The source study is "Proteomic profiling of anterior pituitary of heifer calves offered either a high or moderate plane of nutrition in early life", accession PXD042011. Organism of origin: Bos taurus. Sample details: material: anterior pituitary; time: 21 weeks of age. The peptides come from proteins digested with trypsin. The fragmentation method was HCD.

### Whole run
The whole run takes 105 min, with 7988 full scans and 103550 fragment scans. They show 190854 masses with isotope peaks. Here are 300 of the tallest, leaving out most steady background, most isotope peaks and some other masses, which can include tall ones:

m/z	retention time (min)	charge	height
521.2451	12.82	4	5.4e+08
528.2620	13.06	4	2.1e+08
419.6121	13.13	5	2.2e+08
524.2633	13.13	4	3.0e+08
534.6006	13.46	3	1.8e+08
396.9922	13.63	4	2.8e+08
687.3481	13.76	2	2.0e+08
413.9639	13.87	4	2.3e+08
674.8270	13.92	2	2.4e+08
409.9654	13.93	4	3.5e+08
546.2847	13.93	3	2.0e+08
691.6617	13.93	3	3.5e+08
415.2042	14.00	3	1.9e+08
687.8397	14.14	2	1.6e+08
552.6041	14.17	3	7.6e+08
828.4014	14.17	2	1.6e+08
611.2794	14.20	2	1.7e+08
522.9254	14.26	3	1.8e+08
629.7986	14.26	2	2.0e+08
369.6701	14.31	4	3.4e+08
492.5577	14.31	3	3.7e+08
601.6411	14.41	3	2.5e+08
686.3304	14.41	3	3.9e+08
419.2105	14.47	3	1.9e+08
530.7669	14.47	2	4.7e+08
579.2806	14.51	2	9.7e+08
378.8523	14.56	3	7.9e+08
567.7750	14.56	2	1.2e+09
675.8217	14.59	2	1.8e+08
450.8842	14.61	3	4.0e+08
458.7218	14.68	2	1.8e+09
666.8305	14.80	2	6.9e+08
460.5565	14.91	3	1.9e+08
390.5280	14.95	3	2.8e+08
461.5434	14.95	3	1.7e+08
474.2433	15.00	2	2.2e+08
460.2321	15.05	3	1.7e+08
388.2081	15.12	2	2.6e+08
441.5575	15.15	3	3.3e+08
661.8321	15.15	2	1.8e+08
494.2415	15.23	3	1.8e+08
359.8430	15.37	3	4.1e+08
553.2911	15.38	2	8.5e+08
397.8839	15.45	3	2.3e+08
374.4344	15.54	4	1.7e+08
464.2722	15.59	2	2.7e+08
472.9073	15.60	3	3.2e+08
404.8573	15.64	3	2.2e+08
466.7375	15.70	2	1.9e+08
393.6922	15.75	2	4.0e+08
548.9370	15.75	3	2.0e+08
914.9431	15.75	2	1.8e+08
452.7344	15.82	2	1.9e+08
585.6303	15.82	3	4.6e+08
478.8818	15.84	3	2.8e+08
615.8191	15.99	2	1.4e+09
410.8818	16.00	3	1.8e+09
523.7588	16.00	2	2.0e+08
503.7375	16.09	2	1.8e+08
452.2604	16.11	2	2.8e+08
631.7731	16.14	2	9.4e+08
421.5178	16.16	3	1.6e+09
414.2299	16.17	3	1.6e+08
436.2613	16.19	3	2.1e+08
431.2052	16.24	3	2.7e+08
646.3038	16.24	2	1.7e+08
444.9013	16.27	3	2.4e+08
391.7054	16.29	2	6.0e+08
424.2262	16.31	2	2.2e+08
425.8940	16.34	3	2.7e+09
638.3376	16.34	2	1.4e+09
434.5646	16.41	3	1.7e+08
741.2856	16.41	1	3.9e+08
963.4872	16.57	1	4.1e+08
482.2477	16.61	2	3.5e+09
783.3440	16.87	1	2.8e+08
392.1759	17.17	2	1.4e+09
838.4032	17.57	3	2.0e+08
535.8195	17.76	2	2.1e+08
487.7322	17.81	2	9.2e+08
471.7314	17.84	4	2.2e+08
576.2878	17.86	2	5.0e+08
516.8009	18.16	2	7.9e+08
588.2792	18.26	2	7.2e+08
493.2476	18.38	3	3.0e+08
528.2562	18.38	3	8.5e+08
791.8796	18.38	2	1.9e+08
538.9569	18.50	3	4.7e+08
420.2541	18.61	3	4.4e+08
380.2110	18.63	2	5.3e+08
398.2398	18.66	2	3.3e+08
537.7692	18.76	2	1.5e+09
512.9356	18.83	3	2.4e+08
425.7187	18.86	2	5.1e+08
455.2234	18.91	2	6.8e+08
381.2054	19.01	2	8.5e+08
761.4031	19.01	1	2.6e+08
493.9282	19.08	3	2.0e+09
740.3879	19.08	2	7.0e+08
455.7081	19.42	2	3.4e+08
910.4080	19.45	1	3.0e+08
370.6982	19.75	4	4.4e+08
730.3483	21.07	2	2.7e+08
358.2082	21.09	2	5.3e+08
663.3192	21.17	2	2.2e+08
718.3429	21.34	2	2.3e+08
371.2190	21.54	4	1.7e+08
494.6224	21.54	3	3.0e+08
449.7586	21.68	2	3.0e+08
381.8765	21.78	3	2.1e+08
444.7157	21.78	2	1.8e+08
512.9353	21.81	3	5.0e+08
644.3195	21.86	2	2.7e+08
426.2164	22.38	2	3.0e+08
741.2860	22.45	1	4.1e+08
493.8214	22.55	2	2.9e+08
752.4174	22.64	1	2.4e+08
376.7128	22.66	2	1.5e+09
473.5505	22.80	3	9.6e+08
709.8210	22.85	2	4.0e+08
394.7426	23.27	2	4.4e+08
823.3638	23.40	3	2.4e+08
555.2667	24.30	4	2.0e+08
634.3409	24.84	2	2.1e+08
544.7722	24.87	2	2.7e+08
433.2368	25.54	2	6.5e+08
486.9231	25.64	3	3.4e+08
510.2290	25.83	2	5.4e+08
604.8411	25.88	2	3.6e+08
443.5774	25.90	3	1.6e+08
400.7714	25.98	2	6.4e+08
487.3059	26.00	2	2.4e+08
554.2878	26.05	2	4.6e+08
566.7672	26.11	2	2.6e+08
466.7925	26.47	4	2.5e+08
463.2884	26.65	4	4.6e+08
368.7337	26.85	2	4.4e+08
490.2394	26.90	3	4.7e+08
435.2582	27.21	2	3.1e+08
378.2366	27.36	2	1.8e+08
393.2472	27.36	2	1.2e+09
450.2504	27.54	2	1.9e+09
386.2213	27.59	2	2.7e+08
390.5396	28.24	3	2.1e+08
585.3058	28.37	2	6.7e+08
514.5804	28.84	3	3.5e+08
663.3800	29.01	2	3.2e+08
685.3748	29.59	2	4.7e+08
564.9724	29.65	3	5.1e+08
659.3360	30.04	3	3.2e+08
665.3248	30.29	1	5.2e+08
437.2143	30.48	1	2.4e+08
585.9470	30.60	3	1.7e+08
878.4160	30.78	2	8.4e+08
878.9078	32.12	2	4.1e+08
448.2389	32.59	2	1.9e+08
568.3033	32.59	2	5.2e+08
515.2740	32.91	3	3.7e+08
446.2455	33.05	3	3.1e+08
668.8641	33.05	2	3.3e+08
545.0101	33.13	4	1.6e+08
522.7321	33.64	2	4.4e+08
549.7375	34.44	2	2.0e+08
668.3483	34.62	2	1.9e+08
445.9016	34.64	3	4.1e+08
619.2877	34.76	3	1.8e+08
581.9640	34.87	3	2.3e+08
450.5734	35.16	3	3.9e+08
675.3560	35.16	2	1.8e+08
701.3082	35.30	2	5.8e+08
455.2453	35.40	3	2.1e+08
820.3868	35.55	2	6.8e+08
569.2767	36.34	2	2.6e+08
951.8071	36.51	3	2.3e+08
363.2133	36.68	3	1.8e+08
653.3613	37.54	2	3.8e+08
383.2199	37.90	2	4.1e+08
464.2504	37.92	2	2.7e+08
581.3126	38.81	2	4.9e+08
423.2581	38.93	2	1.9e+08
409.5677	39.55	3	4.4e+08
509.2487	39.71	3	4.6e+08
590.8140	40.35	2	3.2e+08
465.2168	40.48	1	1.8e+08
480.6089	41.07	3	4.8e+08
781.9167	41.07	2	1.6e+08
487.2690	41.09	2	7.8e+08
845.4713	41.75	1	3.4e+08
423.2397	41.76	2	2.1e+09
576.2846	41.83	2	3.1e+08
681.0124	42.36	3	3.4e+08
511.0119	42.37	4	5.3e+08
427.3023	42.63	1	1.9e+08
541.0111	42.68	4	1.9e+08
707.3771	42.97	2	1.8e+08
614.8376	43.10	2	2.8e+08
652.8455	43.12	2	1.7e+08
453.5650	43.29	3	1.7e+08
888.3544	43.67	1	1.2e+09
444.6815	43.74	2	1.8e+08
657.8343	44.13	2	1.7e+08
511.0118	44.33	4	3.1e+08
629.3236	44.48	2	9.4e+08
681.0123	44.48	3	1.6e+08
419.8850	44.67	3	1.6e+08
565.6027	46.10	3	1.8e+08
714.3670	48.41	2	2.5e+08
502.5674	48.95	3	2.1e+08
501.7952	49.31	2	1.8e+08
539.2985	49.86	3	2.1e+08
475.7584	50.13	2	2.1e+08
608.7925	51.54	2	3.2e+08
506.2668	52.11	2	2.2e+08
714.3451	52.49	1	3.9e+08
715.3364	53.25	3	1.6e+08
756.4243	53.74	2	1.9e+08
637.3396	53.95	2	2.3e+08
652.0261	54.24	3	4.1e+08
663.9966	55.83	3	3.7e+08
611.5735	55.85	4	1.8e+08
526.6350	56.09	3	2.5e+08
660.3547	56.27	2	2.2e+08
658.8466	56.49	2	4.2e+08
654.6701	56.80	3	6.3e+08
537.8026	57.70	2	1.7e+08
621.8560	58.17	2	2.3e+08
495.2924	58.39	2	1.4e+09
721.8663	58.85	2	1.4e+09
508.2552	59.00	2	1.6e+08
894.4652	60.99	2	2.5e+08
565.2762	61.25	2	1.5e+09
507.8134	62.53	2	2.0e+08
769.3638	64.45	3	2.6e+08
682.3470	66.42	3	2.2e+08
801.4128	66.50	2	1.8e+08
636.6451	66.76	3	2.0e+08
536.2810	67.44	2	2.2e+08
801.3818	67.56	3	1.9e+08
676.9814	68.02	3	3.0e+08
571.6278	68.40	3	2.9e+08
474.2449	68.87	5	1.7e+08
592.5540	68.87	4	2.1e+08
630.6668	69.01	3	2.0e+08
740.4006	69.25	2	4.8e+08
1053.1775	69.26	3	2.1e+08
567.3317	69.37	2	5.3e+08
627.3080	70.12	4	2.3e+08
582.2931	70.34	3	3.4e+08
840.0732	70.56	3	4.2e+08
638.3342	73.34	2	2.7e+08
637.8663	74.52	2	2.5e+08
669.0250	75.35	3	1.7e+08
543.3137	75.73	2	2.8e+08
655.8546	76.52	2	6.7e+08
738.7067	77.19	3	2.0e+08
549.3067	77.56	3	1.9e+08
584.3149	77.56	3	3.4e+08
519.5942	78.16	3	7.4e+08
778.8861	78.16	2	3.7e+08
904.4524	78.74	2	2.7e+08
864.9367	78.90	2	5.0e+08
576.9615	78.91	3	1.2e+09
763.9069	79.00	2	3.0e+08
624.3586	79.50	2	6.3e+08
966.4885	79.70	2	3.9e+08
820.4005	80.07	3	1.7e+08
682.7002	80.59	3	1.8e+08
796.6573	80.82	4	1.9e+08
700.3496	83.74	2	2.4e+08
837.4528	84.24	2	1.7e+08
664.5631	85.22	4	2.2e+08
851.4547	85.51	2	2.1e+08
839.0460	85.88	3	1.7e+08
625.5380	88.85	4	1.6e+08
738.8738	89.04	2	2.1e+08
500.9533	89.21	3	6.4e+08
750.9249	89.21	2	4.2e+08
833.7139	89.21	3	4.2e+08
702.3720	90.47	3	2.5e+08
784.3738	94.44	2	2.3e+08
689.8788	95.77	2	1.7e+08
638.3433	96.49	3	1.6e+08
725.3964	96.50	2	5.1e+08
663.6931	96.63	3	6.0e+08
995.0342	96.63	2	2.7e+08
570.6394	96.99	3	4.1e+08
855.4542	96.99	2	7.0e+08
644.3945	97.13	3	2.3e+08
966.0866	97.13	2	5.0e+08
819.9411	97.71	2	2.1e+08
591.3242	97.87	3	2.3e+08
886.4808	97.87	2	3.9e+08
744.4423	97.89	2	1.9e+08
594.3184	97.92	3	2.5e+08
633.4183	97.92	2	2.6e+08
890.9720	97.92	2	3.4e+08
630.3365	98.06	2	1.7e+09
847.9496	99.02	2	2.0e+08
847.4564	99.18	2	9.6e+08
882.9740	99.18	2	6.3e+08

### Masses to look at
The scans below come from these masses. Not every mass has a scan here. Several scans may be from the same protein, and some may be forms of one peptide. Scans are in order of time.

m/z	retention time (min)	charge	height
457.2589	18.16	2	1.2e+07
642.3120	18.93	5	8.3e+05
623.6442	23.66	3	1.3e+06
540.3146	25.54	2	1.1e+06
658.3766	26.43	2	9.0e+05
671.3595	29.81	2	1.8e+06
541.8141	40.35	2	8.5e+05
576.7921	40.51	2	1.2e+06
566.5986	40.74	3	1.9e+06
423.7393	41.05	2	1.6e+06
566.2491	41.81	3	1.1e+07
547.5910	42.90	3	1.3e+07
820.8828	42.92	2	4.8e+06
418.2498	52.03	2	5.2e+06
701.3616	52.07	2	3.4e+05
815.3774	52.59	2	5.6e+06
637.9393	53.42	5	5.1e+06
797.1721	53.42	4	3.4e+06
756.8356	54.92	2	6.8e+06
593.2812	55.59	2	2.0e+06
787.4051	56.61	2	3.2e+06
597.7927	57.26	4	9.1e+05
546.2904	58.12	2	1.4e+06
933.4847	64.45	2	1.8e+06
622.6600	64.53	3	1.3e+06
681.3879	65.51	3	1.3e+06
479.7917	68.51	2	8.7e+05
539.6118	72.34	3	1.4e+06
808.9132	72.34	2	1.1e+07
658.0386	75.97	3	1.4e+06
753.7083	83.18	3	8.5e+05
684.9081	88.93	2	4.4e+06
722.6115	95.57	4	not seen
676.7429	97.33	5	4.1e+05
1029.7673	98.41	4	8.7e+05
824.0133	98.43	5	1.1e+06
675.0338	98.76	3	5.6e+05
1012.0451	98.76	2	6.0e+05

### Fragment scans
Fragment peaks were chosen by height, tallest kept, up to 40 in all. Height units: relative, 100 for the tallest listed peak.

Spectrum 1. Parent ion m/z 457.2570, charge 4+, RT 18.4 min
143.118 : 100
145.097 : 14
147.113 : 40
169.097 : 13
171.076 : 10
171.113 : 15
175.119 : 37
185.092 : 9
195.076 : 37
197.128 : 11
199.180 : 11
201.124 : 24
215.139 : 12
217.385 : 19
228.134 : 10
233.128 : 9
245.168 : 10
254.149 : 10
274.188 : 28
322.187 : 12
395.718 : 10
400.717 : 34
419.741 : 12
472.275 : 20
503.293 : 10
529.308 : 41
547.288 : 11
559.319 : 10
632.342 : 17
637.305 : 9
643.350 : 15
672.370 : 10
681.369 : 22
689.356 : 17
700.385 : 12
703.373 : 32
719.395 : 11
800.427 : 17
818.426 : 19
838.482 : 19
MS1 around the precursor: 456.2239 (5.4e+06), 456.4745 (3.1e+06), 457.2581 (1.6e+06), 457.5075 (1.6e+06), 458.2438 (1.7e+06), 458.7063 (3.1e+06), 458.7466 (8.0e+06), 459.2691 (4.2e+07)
Proposed sequence: GILQRPGEHPSLHGTVK
Confidence in the match: good
Source protein: Dystonin (DST, A0AAA9SCC2)
Annotated peaks: 147.11 y1; 838.48 y8; 419.74 y8(2+); 171.11 b2; 643.35 b12(2+); 703.37 b13-NH3(2+); 143.12 a2

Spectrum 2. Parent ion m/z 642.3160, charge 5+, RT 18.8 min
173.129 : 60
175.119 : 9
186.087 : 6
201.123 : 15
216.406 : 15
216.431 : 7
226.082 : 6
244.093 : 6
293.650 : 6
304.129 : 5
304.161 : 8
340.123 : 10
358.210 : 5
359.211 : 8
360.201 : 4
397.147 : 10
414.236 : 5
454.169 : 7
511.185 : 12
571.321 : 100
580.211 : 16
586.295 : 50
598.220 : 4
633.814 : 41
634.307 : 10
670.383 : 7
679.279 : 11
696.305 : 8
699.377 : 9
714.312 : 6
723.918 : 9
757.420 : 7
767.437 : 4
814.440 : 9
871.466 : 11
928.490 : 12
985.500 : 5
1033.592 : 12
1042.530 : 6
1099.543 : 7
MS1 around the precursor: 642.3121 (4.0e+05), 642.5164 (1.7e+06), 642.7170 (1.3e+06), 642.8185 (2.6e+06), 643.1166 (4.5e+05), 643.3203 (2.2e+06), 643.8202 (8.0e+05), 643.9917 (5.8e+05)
Proposed sequence: SLENETPNKEEDC(cam)QSPTSKPPKPEQPLK
Confidence in the match: tentative
Source protein: Eukaryotic translation initiation factor 4B (EIF4B, F1MYS7), if the peptide is right
Annotated peaks: 1033.59 y9; 723.92 y13(2+); 767.44 y14(2+); 201.12 b2; 173.13 a2

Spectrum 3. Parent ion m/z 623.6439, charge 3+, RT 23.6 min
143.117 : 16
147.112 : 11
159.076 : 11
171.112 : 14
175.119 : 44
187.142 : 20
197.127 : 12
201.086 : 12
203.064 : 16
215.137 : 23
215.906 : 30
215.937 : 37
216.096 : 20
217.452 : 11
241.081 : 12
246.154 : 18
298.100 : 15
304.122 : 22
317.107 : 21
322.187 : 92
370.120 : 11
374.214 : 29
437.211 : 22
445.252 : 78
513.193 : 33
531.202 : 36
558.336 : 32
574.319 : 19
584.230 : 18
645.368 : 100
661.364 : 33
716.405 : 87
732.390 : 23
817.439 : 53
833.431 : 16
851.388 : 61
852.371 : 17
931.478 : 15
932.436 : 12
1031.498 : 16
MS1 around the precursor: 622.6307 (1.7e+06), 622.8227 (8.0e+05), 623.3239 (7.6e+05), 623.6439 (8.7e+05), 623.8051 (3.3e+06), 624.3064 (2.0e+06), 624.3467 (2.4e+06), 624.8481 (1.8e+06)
Proposed sequence: RFTETTDPSTASSLQAR selected as M+1
Confidence in the match: good
Source protein: Dystonin (DST, A0AAA9SCC2)
Annotated peaks: 175.12 y1; 246.15 y2; 374.21 y3; 661.36 y6; 732.39 y7; 833.43 y8; 851.39 b7

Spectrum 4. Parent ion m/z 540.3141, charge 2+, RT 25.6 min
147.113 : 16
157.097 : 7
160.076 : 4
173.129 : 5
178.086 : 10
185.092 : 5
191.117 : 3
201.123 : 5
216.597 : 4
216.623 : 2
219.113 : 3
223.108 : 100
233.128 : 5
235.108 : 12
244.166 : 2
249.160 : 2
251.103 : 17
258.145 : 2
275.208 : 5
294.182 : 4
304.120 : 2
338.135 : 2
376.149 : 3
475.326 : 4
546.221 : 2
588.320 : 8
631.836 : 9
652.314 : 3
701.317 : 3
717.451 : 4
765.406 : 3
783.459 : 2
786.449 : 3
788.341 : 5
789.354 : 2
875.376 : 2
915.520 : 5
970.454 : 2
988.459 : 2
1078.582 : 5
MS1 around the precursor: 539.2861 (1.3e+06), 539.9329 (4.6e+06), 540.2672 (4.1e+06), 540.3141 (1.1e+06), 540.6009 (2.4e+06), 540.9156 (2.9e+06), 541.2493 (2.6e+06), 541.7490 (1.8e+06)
Proposed sequence: TNNLSKKFK
Confidence in the match: good
Source protein: Dystonin (DST, A0AAA9SCC2)
Annotated peaks: 147.11 y1; 294.18 y2; 786.45 b7; 915.52 b8-H2O

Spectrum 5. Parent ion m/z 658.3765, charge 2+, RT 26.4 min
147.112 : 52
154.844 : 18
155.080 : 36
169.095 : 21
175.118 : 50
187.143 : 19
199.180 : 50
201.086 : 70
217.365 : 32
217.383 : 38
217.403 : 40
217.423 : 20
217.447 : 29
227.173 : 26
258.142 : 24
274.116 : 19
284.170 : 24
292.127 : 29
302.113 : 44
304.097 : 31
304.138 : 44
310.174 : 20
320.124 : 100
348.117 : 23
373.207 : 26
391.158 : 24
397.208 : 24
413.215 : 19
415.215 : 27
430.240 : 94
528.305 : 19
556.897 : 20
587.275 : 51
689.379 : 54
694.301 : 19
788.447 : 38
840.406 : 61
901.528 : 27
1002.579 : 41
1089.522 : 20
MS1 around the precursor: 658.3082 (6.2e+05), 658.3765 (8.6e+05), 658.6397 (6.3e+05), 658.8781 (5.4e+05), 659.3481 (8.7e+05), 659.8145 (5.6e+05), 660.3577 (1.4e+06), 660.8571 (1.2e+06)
Proposed sequence: AEITLVSTKPEK
Confidence in the match: firm
Source protein: Coatomer subunit gamma-2 (COPG2, A2VE21)
Annotated peaks: 147.11 y1; 373.21 y3; 689.38 y6; 788.45 y7; 901.53 y8; 1002.58 y9; 201.09 b2; 415.22 b4; 528.31 b5; 258.14 y2-H2O; 397.21 b4-H2O

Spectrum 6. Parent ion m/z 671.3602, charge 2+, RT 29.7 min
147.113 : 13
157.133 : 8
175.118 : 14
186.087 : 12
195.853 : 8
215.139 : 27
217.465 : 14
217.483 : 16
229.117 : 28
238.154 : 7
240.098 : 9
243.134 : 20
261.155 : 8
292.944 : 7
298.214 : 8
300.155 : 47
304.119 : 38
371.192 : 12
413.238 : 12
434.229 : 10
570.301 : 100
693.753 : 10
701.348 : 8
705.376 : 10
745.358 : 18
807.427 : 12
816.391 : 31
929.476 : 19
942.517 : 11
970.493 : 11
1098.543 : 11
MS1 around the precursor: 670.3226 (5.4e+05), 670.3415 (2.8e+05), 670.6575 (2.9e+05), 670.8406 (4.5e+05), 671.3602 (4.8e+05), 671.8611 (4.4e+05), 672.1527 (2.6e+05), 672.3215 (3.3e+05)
Proposed sequence: LDALIANNANANK
Confidence in the match: firm
Source protein: Dystonin (DST, A0AAA9SCC2)
Annotated peaks: 147.11 y1; 261.16 y2; 745.36 y7; 816.39 y8; 929.48 y9; 229.12 b2; 300.16 b3; 413.24 b4; 807.43 b8-H2O; 298.21 int. ALI

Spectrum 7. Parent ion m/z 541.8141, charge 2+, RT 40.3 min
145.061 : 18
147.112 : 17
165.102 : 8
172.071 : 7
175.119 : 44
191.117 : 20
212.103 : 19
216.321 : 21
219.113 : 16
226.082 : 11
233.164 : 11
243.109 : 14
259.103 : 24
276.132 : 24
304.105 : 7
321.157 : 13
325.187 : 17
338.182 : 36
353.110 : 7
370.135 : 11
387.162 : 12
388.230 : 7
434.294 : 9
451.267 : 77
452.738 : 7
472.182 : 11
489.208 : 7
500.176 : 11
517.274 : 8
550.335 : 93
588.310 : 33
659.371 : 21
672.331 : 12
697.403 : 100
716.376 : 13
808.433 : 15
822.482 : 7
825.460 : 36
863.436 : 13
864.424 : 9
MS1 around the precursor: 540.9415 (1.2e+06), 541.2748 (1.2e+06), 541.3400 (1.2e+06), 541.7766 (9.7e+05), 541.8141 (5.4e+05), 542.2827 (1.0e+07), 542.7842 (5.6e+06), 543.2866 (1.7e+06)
Proposed sequence: TPKPPLSTGGK
Confidence in the match: good
Source protein: Putative homeodomain transcription factor 2 (PHTF2, A0A3Q1NFS7)
Annotated peaks: 147.11 y1; 659.37 y7; 822.48 b8
Probably mixed in: SGNQFVLYR [z=2] - 145.06 b2; 175.12 y1; 259.10 b3; 338.18 y2; 387.16 b4; 451.27 y3; 550.34 y4; 697.40 y5; 825.46 y6

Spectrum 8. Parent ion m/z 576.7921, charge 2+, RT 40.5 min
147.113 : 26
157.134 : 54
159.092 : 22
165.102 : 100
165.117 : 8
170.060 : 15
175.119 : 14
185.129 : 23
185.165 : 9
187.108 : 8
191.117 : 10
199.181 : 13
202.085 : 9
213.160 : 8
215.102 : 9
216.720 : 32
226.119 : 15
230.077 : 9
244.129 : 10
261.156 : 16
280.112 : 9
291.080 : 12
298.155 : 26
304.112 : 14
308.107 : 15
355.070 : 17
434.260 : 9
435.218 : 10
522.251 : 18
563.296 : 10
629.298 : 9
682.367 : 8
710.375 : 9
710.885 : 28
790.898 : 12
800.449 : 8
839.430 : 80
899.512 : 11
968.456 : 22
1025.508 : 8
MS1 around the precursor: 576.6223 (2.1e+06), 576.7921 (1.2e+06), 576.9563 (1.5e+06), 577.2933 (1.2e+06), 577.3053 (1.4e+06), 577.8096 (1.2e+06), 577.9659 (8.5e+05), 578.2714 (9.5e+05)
Proposed sequence: AIEEFESSLK
Confidence in the match: firm
Source protein: Dystonin (DST, A0AAA9SCC2)
Annotated peaks: 147.11 y1; 434.26 y4; 563.30 y5; 710.38 y6; 968.46 y8; 185.13 b2; 157.13 a2; 304.11 int. ESS

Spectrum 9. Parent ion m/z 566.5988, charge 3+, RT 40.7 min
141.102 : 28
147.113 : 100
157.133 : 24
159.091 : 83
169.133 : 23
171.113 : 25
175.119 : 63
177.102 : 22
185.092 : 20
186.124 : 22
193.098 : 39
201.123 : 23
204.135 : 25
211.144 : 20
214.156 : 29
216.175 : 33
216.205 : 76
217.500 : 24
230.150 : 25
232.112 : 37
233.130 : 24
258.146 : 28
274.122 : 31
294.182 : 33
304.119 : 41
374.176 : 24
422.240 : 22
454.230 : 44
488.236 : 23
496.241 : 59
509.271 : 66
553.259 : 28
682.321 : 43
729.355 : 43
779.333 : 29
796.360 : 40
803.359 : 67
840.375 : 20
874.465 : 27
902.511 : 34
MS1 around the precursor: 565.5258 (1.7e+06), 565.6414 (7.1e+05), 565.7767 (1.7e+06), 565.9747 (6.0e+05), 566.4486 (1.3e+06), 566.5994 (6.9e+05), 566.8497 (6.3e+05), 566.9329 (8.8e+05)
Proposed sequence: K(cam)PFEEDVNWGYEK
Confidence in the match: tentative
Other possibilities: (cam)-KPFEEDVNWGYEK [tentative]
Source protein: Secretogranin-1 (CHGB, P23389)
Annotated peaks (best match): 147.11 y1; 496.24 y4; 682.32 y5; 796.36 y6; 803.36 b6; 258.15 y2-H2O; 779.33 y6-NH3; 159.09 imm. W

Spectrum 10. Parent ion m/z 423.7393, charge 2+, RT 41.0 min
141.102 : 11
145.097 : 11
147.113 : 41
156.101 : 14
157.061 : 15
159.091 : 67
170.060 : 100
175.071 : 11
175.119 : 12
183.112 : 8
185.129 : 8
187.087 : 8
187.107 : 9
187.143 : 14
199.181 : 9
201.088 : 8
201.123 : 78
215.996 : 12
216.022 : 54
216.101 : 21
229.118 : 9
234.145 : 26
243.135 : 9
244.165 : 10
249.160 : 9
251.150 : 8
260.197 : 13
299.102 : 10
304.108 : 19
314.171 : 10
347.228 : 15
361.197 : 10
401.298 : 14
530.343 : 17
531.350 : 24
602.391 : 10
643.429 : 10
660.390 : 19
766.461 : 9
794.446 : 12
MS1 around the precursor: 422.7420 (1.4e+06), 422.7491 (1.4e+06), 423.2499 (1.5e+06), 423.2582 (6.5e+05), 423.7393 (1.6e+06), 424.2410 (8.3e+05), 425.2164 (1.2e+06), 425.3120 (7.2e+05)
Proposed sequence: WEALLSK
Confidence in the match: firm
Source protein: Dystonin (DST, A0AAA9SCC2)
Annotated peaks: 147.11 y1; 234.15 y2; 347.23 y3; 531.35 y5; 660.39 y6; 314.17 int. EAL; 159.09 imm. W

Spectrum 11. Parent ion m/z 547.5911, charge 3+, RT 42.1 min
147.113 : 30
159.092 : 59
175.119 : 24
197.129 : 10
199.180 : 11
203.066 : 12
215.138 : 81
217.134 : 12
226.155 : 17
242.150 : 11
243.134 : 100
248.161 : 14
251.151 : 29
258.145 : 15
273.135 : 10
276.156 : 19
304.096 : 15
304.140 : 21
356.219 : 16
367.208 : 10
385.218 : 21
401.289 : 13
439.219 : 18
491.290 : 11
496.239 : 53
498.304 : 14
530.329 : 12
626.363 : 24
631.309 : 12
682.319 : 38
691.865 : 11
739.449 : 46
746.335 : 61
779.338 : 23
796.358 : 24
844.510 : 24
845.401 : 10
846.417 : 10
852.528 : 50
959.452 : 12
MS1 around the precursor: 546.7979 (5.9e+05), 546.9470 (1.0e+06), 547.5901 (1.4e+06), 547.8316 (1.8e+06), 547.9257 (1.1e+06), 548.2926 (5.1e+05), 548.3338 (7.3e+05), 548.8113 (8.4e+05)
Proposed sequence: KPFEEDVNWGYEK
Confidence in the match: firm
Source protein: Secretogranin-1 (CHGB, P23389)
Annotated peaks: 147.11 y1; 276.16 y2; 439.22 y3; 496.24 y4; 682.32 y5; 796.36 y6; 226.16 b2; 631.31 b5; 746.34 b6; 845.40 b7; 959.45 b8; 258.15 y2-H2O; 779.34 y6-NH3; 159.09 imm. W

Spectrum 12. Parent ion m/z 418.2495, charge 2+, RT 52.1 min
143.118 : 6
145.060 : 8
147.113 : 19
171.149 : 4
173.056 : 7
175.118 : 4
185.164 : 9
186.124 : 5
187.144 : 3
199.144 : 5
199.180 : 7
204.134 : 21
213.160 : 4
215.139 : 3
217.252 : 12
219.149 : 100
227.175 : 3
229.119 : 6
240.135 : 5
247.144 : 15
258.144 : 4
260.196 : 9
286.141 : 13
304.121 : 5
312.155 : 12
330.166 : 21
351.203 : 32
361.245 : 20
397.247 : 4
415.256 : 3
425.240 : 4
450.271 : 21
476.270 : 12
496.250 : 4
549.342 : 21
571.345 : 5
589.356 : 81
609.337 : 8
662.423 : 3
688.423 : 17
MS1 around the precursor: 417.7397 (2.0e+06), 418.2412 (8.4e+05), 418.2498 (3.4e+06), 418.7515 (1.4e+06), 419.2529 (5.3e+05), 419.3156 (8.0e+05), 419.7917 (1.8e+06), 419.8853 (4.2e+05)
Proposed sequence: FVLDTLK
Confidence in the match: firm
Source protein: Epoxide hydrolase 2 (EPHX2, F6QS88)
Annotated peaks: 147.11 y1; 260.20 y2; 361.25 y3; 476.27 y4; 589.36 y5; 688.42 y6; 247.14 b2; 571.35 y5-H2O; 219.15 a2; 185.16 int. VL-CO; 187.14 int. TL-CO; 213.16 int. VL; 215.14 int. TL; 229.12 int. LD; 312.16 int. LDT-H2O; 330.17 int. LDT
Probably mixed in: DGLVVFGK [z=2] - 173.06 b2; 204.13 y2; 286.14 b3; 351.20 y3; 450.27 y4; 549.34 y5; 662.42 y6

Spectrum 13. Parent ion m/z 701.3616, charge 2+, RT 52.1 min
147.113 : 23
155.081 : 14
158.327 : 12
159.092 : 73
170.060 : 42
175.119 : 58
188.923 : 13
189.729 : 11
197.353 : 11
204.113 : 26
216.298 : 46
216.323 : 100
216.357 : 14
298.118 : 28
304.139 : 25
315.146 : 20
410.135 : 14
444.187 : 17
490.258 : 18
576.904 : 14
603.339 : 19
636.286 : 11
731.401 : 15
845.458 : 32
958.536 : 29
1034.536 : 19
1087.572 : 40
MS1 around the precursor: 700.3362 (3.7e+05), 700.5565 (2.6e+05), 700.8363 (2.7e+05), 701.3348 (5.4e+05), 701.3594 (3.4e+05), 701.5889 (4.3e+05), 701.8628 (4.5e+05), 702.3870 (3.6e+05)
Proposed sequence: WQELNQLTVDR
Confidence in the match: firm
Source protein: Dystonin (DST, A0AAA9SCC2)
Annotated peaks: 175.12 y1; 490.26 y4; 603.34 y5; 731.40 y6; 845.46 y7; 958.54 y8; 1087.57 y9; 315.15 b2; 444.19 b3; 298.12 b2-NH3; 159.09 imm. W

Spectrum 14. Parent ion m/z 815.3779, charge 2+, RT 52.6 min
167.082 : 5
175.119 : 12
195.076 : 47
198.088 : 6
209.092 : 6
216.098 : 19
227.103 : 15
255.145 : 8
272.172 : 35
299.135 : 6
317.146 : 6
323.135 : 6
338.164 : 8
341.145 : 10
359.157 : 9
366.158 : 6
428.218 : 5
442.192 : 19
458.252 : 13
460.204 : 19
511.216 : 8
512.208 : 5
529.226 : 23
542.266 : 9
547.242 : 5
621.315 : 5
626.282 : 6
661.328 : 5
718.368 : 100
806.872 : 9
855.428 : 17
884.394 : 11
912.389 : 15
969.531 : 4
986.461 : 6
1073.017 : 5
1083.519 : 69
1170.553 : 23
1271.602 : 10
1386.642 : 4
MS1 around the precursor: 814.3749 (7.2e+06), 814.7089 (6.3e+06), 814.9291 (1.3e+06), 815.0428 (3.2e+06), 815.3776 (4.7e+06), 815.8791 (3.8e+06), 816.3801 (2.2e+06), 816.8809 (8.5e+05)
Proposed sequence: (ac)-TTNTSPMHPYWPR
Confidence in the match: firm
Source protein: EBP cholestenol delta-isomerase (EBP, A0AAA9SXN0)
Annotated peaks: 175.12 y1; 272.17 y2; 458.25 y3; 621.32 y4; 718.37 y5; 855.43 y6; 428.22 y6(2+); 986.46 y7; 1083.52 y8; 542.27 y8(2+); 1170.55 y9; 1271.60 y10; 359.16 b3; 460.20 b4; 547.24 b5; 912.39 b8; 255.15 y2-NH3; 227.10 b2-H2O; 341.15 b3-H2O; 442.19 b4-H2O; 529.23 b5-H2O; 626.28 b6-H2O; 884.39 a8; 806.87 prec-NH3(2+); 198.09 int. TN-H2O; 216.10 int. TN; 299.14 int. TNT-H2O; 317.15 int. TNT; 366.16 int. PMH

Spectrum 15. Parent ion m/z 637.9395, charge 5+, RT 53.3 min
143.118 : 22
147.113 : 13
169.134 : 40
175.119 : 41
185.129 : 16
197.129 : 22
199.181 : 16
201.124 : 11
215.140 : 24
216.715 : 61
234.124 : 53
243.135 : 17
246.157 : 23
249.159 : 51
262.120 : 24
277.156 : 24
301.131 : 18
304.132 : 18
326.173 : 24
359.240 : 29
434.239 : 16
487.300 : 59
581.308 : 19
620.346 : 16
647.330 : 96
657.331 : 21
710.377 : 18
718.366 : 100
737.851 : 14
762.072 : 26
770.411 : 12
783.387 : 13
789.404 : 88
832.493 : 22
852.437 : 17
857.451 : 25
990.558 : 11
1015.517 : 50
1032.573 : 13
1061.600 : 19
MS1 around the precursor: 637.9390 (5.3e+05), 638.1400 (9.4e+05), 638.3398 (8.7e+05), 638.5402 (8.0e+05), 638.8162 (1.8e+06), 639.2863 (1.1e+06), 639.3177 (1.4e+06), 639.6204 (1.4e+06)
Proposed sequence: ALLHSAC(cam)VKPGESVLVHGASGGVGIAAC(cam)QIAR
Confidence in the match: good
Source protein: Zeta-crystallin (CRYZ, O97764)
Annotated peaks: 175.12 y1; 246.16 y2; 359.24 y3; 487.30 y4; 647.33 y5; 718.37 y6; 789.40 y7; 185.13 b2; 852.44 b8; 762.07 b24(3+); 657.33 y14-NH3(2+)

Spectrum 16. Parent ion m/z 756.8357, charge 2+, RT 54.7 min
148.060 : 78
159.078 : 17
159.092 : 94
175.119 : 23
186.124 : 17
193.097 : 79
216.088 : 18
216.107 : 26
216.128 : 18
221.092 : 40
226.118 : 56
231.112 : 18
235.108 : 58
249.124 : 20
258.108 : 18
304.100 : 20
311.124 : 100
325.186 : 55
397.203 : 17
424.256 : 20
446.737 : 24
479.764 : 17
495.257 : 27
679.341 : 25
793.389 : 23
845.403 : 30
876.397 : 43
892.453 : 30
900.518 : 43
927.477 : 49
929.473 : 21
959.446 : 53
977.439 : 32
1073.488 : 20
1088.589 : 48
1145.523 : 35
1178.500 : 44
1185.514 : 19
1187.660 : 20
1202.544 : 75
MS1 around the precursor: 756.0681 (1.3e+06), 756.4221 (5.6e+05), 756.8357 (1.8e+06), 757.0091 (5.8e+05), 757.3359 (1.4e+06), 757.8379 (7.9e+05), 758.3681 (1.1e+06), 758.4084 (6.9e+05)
Relative to scan 11, the neutral mass is about 128.09 Da lighter. Shared peaks include that scan's b7 and b8. Moved by the same mass: that scan's y2 to 148.06 (y1 here), y3 to 311.12 (y2 here).
Proposed sequence: KPFEEDVNWGYE
Confidence in the match: good
Source protein: Secretogranin-1 (CHGB, P23389)
Annotated peaks: 148.06 y1; 311.12 y2; 845.40 b7; 959.45 b8; 1145.52 b9; 1202.54 b10; 1185.51 b10-NH3; 159.09 imm. W

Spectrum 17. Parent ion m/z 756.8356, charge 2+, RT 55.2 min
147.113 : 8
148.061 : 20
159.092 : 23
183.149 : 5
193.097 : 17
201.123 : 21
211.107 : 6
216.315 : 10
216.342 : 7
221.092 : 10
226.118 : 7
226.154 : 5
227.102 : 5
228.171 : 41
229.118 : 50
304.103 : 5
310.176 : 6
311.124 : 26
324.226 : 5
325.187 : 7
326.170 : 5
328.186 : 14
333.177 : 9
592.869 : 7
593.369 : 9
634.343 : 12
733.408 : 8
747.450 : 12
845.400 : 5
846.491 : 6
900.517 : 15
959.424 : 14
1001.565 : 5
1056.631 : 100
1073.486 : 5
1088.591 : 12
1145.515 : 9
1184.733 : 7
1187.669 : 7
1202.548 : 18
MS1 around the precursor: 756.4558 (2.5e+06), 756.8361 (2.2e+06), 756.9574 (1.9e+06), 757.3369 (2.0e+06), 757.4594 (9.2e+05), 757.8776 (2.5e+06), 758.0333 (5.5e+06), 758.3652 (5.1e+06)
Same precursor as scan 16. The peaks in common include that scan's b7, b9, b10, y1 and y2.
Proposed sequence: KPFEEDVNWGYE
Confidence in the match: fair
Source protein: Secretogranin-1 (CHGB, P23389), if the peptide is right
Annotated peaks: 148.06 y1; 311.12 y2; 226.15 b2; 845.40 b7; 1145.52 b9; 1202.55 b10; 159.09 imm. W

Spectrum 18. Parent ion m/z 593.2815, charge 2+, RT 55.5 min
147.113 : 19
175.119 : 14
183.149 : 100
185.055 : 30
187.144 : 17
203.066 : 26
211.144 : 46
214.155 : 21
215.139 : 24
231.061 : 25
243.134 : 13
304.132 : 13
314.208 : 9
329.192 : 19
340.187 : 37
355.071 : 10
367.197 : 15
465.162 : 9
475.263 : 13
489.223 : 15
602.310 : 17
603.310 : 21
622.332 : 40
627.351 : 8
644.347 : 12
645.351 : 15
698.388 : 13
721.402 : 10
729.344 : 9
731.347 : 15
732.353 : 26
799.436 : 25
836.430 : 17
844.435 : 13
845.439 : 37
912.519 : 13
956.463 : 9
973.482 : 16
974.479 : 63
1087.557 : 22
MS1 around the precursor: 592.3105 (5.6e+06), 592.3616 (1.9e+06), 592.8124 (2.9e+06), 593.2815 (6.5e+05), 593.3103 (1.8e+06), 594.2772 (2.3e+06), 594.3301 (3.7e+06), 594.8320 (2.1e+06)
Proposed sequence: DSFDVFAQTR
Confidence in the match: firm
Source protein: Target of myb1 like 2 membrane trafficking protein (TOM1L2, A0AAA9SAI1)
Annotated peaks: 175.12 y1; 475.26 y4; 622.33 y5; 721.40 y6; 836.43 y7; 203.07 b2; 465.16 b4; 185.06 b2-H2O
Probably mixed in: PLELELC(cam)PGR [z=2] - 211.14 b2; 329.19 y3; 340.19 b3; 489.22 y4; 602.31 y5; 731.35 y6; 844.44 y7; 973.48 y8

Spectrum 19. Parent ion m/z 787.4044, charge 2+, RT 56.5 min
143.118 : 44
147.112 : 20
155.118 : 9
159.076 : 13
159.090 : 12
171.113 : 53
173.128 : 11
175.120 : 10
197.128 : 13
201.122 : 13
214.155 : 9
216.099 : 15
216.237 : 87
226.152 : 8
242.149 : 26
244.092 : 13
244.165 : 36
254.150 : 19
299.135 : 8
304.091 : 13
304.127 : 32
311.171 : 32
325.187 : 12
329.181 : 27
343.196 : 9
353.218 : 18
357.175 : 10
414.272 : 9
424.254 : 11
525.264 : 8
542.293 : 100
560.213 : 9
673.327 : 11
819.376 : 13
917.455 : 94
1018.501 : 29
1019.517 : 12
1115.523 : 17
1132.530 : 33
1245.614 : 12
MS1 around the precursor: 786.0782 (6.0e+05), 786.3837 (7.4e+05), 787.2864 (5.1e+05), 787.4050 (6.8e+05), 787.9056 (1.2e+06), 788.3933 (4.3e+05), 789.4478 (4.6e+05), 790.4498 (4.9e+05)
Proposed sequence: AVASLNTPFMPSNPK
Confidence in the match: firm
Source protein: Epoxide hydrolase 2 (EPHX2, F6QS88)
Annotated peaks: 147.11 y1; 244.17 y2; 542.29 y5; 673.33 y6; 917.46 y8; 1018.50 y9; 1132.53 y10; 1245.61 y11; 171.11 b2; 242.15 b3; 329.18 b4; 226.15 y2-H2O; 525.26 y5-NH3; 1115.52 y10-NH3; 311.17 b4-H2O; 424.25 b5-H2O; 143.12 a2; 214.16 a3; 159.08 int. AS; 173.13 int. SL-CO; 201.12 int. SL; 216.10 int. NT; 299.14 int. PSN

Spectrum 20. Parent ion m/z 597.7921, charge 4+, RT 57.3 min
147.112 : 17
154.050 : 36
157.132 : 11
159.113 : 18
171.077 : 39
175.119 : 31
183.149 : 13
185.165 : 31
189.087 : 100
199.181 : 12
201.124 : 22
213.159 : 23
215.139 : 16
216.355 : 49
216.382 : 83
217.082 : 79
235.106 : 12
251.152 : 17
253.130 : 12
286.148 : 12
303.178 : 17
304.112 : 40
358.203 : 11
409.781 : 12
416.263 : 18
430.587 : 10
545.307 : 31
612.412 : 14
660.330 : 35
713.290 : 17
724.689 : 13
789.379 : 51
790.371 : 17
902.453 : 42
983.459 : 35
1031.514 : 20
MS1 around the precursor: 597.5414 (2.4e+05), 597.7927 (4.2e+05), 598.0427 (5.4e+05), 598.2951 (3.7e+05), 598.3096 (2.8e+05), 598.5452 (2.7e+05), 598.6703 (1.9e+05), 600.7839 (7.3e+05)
Proposed sequence: SEVDEKREVFHELEDELQR selected as M+1
Confidence in the match: firm
Source protein: Dystonin (DST, A0AAA9SCC2)
Annotated peaks: 175.12 y1; 303.18 y2; 416.26 y3; 545.31 y4; 660.33 y5; 789.38 y6; 902.45 y7; 1031.51 y8; 217.08 b2; 286.15 y2-NH3; 189.09 a2

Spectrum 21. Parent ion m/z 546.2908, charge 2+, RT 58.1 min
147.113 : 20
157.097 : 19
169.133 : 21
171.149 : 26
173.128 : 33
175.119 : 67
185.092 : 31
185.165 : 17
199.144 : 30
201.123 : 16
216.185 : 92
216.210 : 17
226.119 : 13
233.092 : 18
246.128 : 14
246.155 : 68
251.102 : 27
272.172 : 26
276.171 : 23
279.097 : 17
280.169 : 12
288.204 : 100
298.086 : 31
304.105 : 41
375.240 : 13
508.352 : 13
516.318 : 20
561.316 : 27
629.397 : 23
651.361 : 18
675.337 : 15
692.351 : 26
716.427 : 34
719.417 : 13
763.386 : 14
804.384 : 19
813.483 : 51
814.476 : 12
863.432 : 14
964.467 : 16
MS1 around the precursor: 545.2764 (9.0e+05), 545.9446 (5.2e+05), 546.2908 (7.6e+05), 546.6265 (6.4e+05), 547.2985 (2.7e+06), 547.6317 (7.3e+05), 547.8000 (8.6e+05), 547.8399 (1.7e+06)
Proposed sequence: YDPSLLDIR
Confidence in the match: firm
Source protein: Carbonic anhydrase-related protein (CA8, A4IFV2)
Annotated peaks: 175.12 y1; 288.20 y2; 516.32 y4; 629.40 y5; 716.43 y6; 813.48 y7; 279.10 b2; 804.38 b7; 251.10 a2

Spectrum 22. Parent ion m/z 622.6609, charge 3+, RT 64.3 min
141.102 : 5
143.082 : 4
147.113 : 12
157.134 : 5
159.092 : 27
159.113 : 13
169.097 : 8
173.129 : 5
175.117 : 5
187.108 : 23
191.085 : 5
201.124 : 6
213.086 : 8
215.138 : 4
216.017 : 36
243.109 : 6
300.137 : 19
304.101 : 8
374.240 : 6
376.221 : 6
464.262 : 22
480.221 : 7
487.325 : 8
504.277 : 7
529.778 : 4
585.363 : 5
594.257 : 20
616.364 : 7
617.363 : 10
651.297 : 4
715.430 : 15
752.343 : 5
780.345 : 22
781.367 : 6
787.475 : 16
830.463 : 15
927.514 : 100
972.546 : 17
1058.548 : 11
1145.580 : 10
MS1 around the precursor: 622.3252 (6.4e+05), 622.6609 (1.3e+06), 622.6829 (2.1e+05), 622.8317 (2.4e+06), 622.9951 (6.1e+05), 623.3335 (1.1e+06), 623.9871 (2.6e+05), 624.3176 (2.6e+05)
Proposed sequence: HQDVNWLGQGLIQSAAK selected as M+1
Confidence in the match: firm
Source protein: Dystonin (DST, A0AAA9SCC2)
Annotated peaks: 147.11 y1; 376.22 y4; 504.28 y5; 617.36 y6; 787.48 y8; 972.55 y10; 480.22 b4; 594.26 b5; 780.35 b6; 201.12 y2-NH3; 243.11 int. GQG; 159.09 imm. W

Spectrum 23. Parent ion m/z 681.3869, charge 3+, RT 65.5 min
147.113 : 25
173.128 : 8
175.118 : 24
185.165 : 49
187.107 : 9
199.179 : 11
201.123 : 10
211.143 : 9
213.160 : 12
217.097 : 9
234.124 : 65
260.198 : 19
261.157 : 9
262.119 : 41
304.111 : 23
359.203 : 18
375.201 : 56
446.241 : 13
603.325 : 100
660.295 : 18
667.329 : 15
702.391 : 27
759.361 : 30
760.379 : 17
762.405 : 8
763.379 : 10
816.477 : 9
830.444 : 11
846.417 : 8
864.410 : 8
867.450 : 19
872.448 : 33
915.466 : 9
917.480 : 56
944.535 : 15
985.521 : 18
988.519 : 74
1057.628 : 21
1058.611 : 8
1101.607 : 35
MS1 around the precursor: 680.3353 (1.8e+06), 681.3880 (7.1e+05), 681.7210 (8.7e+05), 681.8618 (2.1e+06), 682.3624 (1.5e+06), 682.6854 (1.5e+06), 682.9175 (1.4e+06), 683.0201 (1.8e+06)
Proposed sequence: RTTGDEVLIIQDKLEAIK
Confidence in the match: firm
Source protein: Dystonin (DST, A0AAA9SCC2)
Annotated peaks: 147.11 y1; 260.20 y2; 816.48 y7; 944.54 y8; 1057.63 y9; 359.20 b3; 660.30 b6; 759.36 b7; 872.45 b8; 985.52 b9
Probably mixed in: NFLASQVPFPSR [z=2] - 175.12 y1; 262.12 b2; 375.20 b3; 446.24 b4; 603.33 y5; 702.39 y6; 917.48 y8; 988.52 y9; 1101.61 y10

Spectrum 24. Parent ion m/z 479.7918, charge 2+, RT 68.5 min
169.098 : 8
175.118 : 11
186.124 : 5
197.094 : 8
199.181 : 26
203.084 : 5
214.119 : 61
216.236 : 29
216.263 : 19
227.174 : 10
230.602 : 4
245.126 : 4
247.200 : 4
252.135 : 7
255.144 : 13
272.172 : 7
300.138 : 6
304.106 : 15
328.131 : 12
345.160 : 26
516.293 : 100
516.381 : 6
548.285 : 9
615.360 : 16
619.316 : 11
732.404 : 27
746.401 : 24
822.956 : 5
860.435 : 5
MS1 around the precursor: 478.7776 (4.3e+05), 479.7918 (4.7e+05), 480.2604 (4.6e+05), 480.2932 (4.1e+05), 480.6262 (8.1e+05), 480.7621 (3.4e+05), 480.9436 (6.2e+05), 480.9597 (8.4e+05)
Proposed sequence: LIIAMLER
Confidence in the match: fair
Source protein: Dystonin (DST, A0AAA9SCC2), if the peptide is right
Annotated peaks: 175.12 y1; 548.29 y4; 619.32 y5; 732.40 y6; 227.17 b2; 199.18 a2

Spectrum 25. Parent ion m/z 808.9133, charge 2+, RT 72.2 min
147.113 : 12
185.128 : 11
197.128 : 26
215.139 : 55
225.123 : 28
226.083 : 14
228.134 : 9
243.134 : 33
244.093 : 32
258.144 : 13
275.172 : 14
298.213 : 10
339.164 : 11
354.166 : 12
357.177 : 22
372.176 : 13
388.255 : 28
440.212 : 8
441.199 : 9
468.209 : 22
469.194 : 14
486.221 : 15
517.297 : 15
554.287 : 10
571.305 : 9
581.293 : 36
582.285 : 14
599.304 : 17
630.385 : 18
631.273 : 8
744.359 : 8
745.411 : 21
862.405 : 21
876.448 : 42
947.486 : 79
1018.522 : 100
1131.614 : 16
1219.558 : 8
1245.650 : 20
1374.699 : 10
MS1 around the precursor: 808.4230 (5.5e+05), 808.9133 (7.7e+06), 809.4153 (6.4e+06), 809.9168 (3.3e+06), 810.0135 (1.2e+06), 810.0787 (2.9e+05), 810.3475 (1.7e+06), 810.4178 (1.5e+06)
Proposed sequence: ELENLAAMDLELQK
Confidence in the match: firm
Source protein: Secretogranin-1 (CHGB, P23389)
Annotated peaks: 147.11 y1; 275.17 y2; 388.26 y3; 517.30 y4; 630.39 y5; 745.41 y6; 876.45 y7; 947.49 y8; 1018.52 y9; 1131.61 y10; 1245.65 y11; 1374.70 y12; 243.13 b2; 372.18 b3; 486.22 b4; 599.30 b5; 258.14 y2-NH3; 225.12 b2-H2O; 354.17 b3-H2O; 468.21 b4-H2O; 469.19 b4-NH3; 581.29 b5-H2O; 215.14 a2; 571.31 a5; 185.13 int. LA; 226.08 int. EN-H2O; 228.13 int. NL; 244.09 int. EN; 339.16 int. LEN-H2O; 357.18 int. LEN

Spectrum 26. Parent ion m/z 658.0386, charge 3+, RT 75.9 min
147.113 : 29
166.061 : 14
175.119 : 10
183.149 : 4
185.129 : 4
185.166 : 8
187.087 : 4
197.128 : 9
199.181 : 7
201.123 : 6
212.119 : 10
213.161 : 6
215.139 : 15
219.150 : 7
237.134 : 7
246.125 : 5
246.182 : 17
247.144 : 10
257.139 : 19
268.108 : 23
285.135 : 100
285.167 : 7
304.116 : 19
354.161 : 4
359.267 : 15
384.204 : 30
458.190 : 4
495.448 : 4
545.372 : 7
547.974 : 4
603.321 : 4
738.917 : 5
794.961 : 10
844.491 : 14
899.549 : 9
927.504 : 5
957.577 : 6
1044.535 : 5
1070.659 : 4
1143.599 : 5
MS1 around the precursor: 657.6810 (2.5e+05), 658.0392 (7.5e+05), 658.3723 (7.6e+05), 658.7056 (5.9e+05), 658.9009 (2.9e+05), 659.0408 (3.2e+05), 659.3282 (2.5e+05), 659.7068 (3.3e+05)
Proposed sequence: FHVLVANRDFIDSVLVK
Confidence in the match: good
Source protein: Target of myb1 like 2 membrane trafficking protein (TOM1L2, A0AAA9SAI1)
Annotated peaks: 147.11 y1; 246.18 y2; 359.27 y3; 545.37 y5; 794.96 y14(2+); 844.49 y15(2+); 285.14 b2; 384.20 b3; 257.14 a2; 185.17 int. VL-CO; 213.16 int. VL; 237.13 int. HV

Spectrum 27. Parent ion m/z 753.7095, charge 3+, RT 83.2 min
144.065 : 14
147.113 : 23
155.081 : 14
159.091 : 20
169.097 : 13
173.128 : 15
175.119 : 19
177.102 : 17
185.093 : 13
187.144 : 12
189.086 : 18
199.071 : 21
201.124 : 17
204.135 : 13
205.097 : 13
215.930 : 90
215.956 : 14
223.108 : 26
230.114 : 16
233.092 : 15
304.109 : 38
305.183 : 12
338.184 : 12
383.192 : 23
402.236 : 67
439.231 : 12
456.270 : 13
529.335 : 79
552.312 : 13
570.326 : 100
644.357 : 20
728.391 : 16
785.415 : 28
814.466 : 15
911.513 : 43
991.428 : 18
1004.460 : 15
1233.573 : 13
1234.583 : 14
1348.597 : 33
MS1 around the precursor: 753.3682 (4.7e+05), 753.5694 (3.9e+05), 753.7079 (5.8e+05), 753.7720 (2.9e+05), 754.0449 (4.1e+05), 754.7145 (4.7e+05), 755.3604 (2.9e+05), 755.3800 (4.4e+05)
Proposed sequence: DTQDFIRDLEDPGIDPSVVK
Confidence in the match: good
Source protein: Dystonin (DST, A0AAA9SCC2)
Annotated peaks: 147.11 y1; 173.13 y3(2+); 529.34 y5; 644.36 y6; 814.47 y8; 911.51 y9; 1233.57 b10; 1348.60 b11; 199.07 b2-H2O; 189.09 a2; 383.19 int. DPGI; 1234.58 b10 isotope

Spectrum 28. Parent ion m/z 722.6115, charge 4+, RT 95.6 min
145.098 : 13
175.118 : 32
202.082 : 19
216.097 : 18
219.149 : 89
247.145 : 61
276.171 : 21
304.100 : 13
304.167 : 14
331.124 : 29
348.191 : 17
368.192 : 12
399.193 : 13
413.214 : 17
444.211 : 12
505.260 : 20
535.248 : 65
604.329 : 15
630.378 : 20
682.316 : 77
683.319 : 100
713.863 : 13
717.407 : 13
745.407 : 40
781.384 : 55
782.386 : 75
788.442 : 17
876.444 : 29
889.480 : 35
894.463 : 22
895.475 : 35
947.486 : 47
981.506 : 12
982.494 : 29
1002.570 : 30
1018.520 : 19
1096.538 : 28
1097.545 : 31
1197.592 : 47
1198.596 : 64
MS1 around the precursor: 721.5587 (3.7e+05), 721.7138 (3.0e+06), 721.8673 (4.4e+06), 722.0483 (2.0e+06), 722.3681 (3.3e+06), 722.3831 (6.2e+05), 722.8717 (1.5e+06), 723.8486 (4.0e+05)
Compared with scan 25, the neutral mass is about 1270.60 Da heavier. The peaks in common include that scan's y5, y6, y7, y8 and y9.
Proposed sequence: AGQGVLTEEEEKELENLAAMDLELQK
Confidence in the match: tentative
Source protein: Secretogranin-1 (CHGB, P23389), if the peptide is right
Annotated peaks: 630.38 y5; 745.41 y6; 876.44 y7; 947.49 y8; 1018.52 y9; 413.21 b5
Probably mixed in: VFTNSLVFGTSDR [z=2] - 175.12 y1; 247.15 b2; 348.19 b3; 535.25 y5; 682.32 y6; 781.38 y7; 894.46 y8

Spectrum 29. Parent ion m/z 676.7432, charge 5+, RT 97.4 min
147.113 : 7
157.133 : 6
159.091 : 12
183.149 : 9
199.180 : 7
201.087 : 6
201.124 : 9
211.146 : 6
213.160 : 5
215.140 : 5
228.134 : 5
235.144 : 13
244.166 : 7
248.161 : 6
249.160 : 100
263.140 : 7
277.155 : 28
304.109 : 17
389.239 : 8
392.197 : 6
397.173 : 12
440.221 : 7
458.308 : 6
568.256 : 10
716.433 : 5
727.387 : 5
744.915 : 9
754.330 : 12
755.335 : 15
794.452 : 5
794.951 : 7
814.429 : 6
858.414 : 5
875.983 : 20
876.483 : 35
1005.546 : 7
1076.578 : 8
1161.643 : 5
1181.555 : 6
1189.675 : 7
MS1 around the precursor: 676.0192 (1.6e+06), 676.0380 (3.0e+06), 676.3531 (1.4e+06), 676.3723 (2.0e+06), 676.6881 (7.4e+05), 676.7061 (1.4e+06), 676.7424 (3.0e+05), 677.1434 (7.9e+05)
Proposed sequence: EAVDLANRIEQQYQNVLTLWHESHINMK
Confidence in the match: tentative
Source protein: Dystonin (DST, A0AAA9SCC2), if the peptide is right
Annotated peaks: 147.11 y1; 392.20 y3; 858.41 y7; 1181.56 y9; 201.09 b2; 397.17 b4-H2O; 159.09 imm. W

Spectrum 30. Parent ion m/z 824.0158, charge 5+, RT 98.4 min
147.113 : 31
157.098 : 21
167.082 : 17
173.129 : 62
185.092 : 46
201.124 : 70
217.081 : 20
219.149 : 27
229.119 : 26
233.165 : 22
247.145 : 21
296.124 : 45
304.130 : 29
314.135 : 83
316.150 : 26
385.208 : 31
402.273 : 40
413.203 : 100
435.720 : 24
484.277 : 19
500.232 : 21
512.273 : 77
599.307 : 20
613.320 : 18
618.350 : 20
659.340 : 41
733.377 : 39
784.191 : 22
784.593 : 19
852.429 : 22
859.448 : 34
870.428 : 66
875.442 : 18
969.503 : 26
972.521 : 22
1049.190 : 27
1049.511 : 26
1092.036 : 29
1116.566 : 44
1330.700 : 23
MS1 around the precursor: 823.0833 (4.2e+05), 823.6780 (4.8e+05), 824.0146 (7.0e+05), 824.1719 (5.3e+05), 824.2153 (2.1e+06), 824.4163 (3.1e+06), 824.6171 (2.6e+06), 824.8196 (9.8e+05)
Proposed sequence: ISPSEVVFLDNFETNLKPAHEMGMVTIFVHDTDAALK
Confidence in the match: good
Source protein: Epoxide hydrolase 2 (EPHX2, F6QS88)
Annotated peaks: 147.11 y1; 402.27 y4; 618.35 y6; 733.38 y7; 870.43 y8; 435.72 y8(2+); 969.50 y9; 1116.57 y10; 1330.70 y12; 1092.04 y20(2+); 201.12 b2; 385.21 b4; 613.32 b6; 859.45 b8; 852.43 y8-H2O; 173.13 a2; 157.10 int. SP-CO; 167.08 int. SP-H2O; 185.09 int. SP; 217.08 int. SE; 219.15 int. VF-CO; 229.12 int. EV; 247.15 int. VF; 296.12 int. PSE-H2O; 314.14 int. PSE; 316.15 int. SEV; 413.20 int. PSEV; 512.27 int. PSEVV; 659.34 int. PSEVVF

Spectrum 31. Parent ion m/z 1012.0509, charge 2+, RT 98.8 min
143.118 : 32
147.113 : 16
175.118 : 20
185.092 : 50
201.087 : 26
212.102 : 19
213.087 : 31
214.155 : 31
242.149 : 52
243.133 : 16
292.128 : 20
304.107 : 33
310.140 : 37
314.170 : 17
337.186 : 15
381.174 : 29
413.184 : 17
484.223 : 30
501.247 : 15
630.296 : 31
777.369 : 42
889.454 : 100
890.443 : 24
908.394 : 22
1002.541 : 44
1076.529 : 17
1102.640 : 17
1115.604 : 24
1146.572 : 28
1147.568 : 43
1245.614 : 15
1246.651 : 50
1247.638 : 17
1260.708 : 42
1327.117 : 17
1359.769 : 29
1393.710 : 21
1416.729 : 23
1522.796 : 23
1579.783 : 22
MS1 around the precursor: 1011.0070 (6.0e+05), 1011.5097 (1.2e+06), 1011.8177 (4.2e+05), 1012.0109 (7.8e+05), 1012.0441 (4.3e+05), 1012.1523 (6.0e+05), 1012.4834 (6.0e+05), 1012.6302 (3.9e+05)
Proposed sequence: QLGMAYVSATTGAVATALGLK
Confidence in the match: good
Source protein: Sideroflexin-3 (SFXN3, A6QP55)
Annotated peaks: 147.11 y1; 1102.64 y12; 1260.71 y14; 1359.77 y15; 242.15 b2; 501.25 b5; 413.18 b4-NH3; 484.22 b5-NH3; 214.16 a2

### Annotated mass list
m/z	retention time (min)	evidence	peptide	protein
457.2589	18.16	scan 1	GILQRPGEHPSLHGTVK	DST
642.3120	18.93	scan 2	SLENETPNKEEDC(cam)QSPTSKPPKPEQPLK (uncertain)	EIF4B, if the peptide is right
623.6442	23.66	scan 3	RFTETTDPSTASSLQAR selected as M+1	DST
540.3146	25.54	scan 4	TNNLSKKFK	DST
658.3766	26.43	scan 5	AEITLVSTKPEK	COPG2
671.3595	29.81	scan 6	LDALIANNANANK	DST
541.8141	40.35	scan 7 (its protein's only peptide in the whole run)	TPKPPLSTGGK	PHTF2 (rests on one peptide)
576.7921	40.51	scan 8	AIEEFESSLK	DST
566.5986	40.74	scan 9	K(cam)PFEEDVNWGYEK (site uncertain)	CHGB
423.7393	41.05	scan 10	WEALLSK	DST
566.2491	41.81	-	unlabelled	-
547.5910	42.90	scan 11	KPFEEDVNWGYEK	CHGB
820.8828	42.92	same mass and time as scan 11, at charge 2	KPFEEDVNWGYEK	CHGB
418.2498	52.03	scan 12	FVLDTLK	EPHX2
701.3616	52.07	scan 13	WQELNQLTVDR	DST
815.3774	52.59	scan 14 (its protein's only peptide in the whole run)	(ac)-TTNTSPMHPYWPR	EBP (rests on one peptide)
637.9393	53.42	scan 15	ALLHSAC(cam)VKPGESVLVHGASGGVGIAAC(cam)QIAR	CRYZ
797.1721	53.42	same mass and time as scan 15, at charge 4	ALLHSAC(cam)VKPGESVLVHGASGGVGIAAC(cam)QIAR	CRYZ
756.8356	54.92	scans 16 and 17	KPFEEDVNWGYE	CHGB
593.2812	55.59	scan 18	DSFDVFAQTR	TOM1L2
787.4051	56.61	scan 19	AVASLNTPFMPSNPK	EPHX2
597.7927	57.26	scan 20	SEVDEKREVFHELEDELQR selected as M+1	DST
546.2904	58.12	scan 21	YDPSLLDIR	CA8
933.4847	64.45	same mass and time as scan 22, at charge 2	HQDVNWLGQGLIQSAAK selected as M+1	DST
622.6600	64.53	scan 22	HQDVNWLGQGLIQSAAK selected as M+1	DST
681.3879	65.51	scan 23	RTTGDEVLIIQDKLEAIK	DST
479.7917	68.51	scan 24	LIIAMLER (uncertain)	DST, if the peptide is right
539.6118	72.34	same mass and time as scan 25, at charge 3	ELENLAAMDLELQK	CHGB
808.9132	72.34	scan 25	ELENLAAMDLELQK	CHGB
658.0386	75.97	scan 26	FHVLVANRDFIDSVLVK	TOM1L2
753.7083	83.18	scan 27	DTQDFIRDLEDPGIDPSVVK	DST
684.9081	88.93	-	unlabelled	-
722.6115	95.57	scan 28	AGQGVLTEEEEKELENLAAMDLELQK (uncertain)	CHGB, if the peptide is right
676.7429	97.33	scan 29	EAVDLANRIEQQYQNVLTLWHESHINMK (uncertain)	DST, if the peptide is right
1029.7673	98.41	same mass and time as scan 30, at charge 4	ISPSEVVFLDNFETNLKPAHEMGMVTIFVHDTDAALK	EPHX2
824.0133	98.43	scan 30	ISPSEVVFLDNFETNLKPAHEMGMVTIFVHDTDAALK	EPHX2
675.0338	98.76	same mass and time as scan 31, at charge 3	QLGMAYVSATTGAVATALGLK	SFXN3
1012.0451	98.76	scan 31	QLGMAYVSATTGAVATALGLK	SFXN3

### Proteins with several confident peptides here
- Scans 1, 3, 4, 6, 8, 10, 13, 20, 22, 23 and 27: 11 peptides of Dystonin (DST, A0AAA9SCC2). These scans cover residues 743-752, 1316-1334, 4305-4321, 4428-4436, 4688-4698, 4773-4789, 5303-5315, 5421-5437, 5564-5570, 5762-5779 and 6258-6277 of its 7665 residues. Scans 24 and 29 may belong here too.
- Scans 9, 11, 16 and 25: 3 peptides of Secretogranin-1 (CHGB, P23389). These scans cover residues 543-555 and 622-635 of its 646 residues. Scans 17 and 28 may belong here too.
- Scans 12, 19 and 30: 3 peptides of Epoxide hydrolase 2 (EPHX2, F6QS88). These scans cover residues 194-237 and 380-394 of its 581 residues.
- Scans 18 and 26: 2 peptides of Target of myb1 like 2 membrane trafficking protein (TOM1L2, A0AAA9SAI1). These scans cover residues 118-134 and 446-455 of its 571 residues.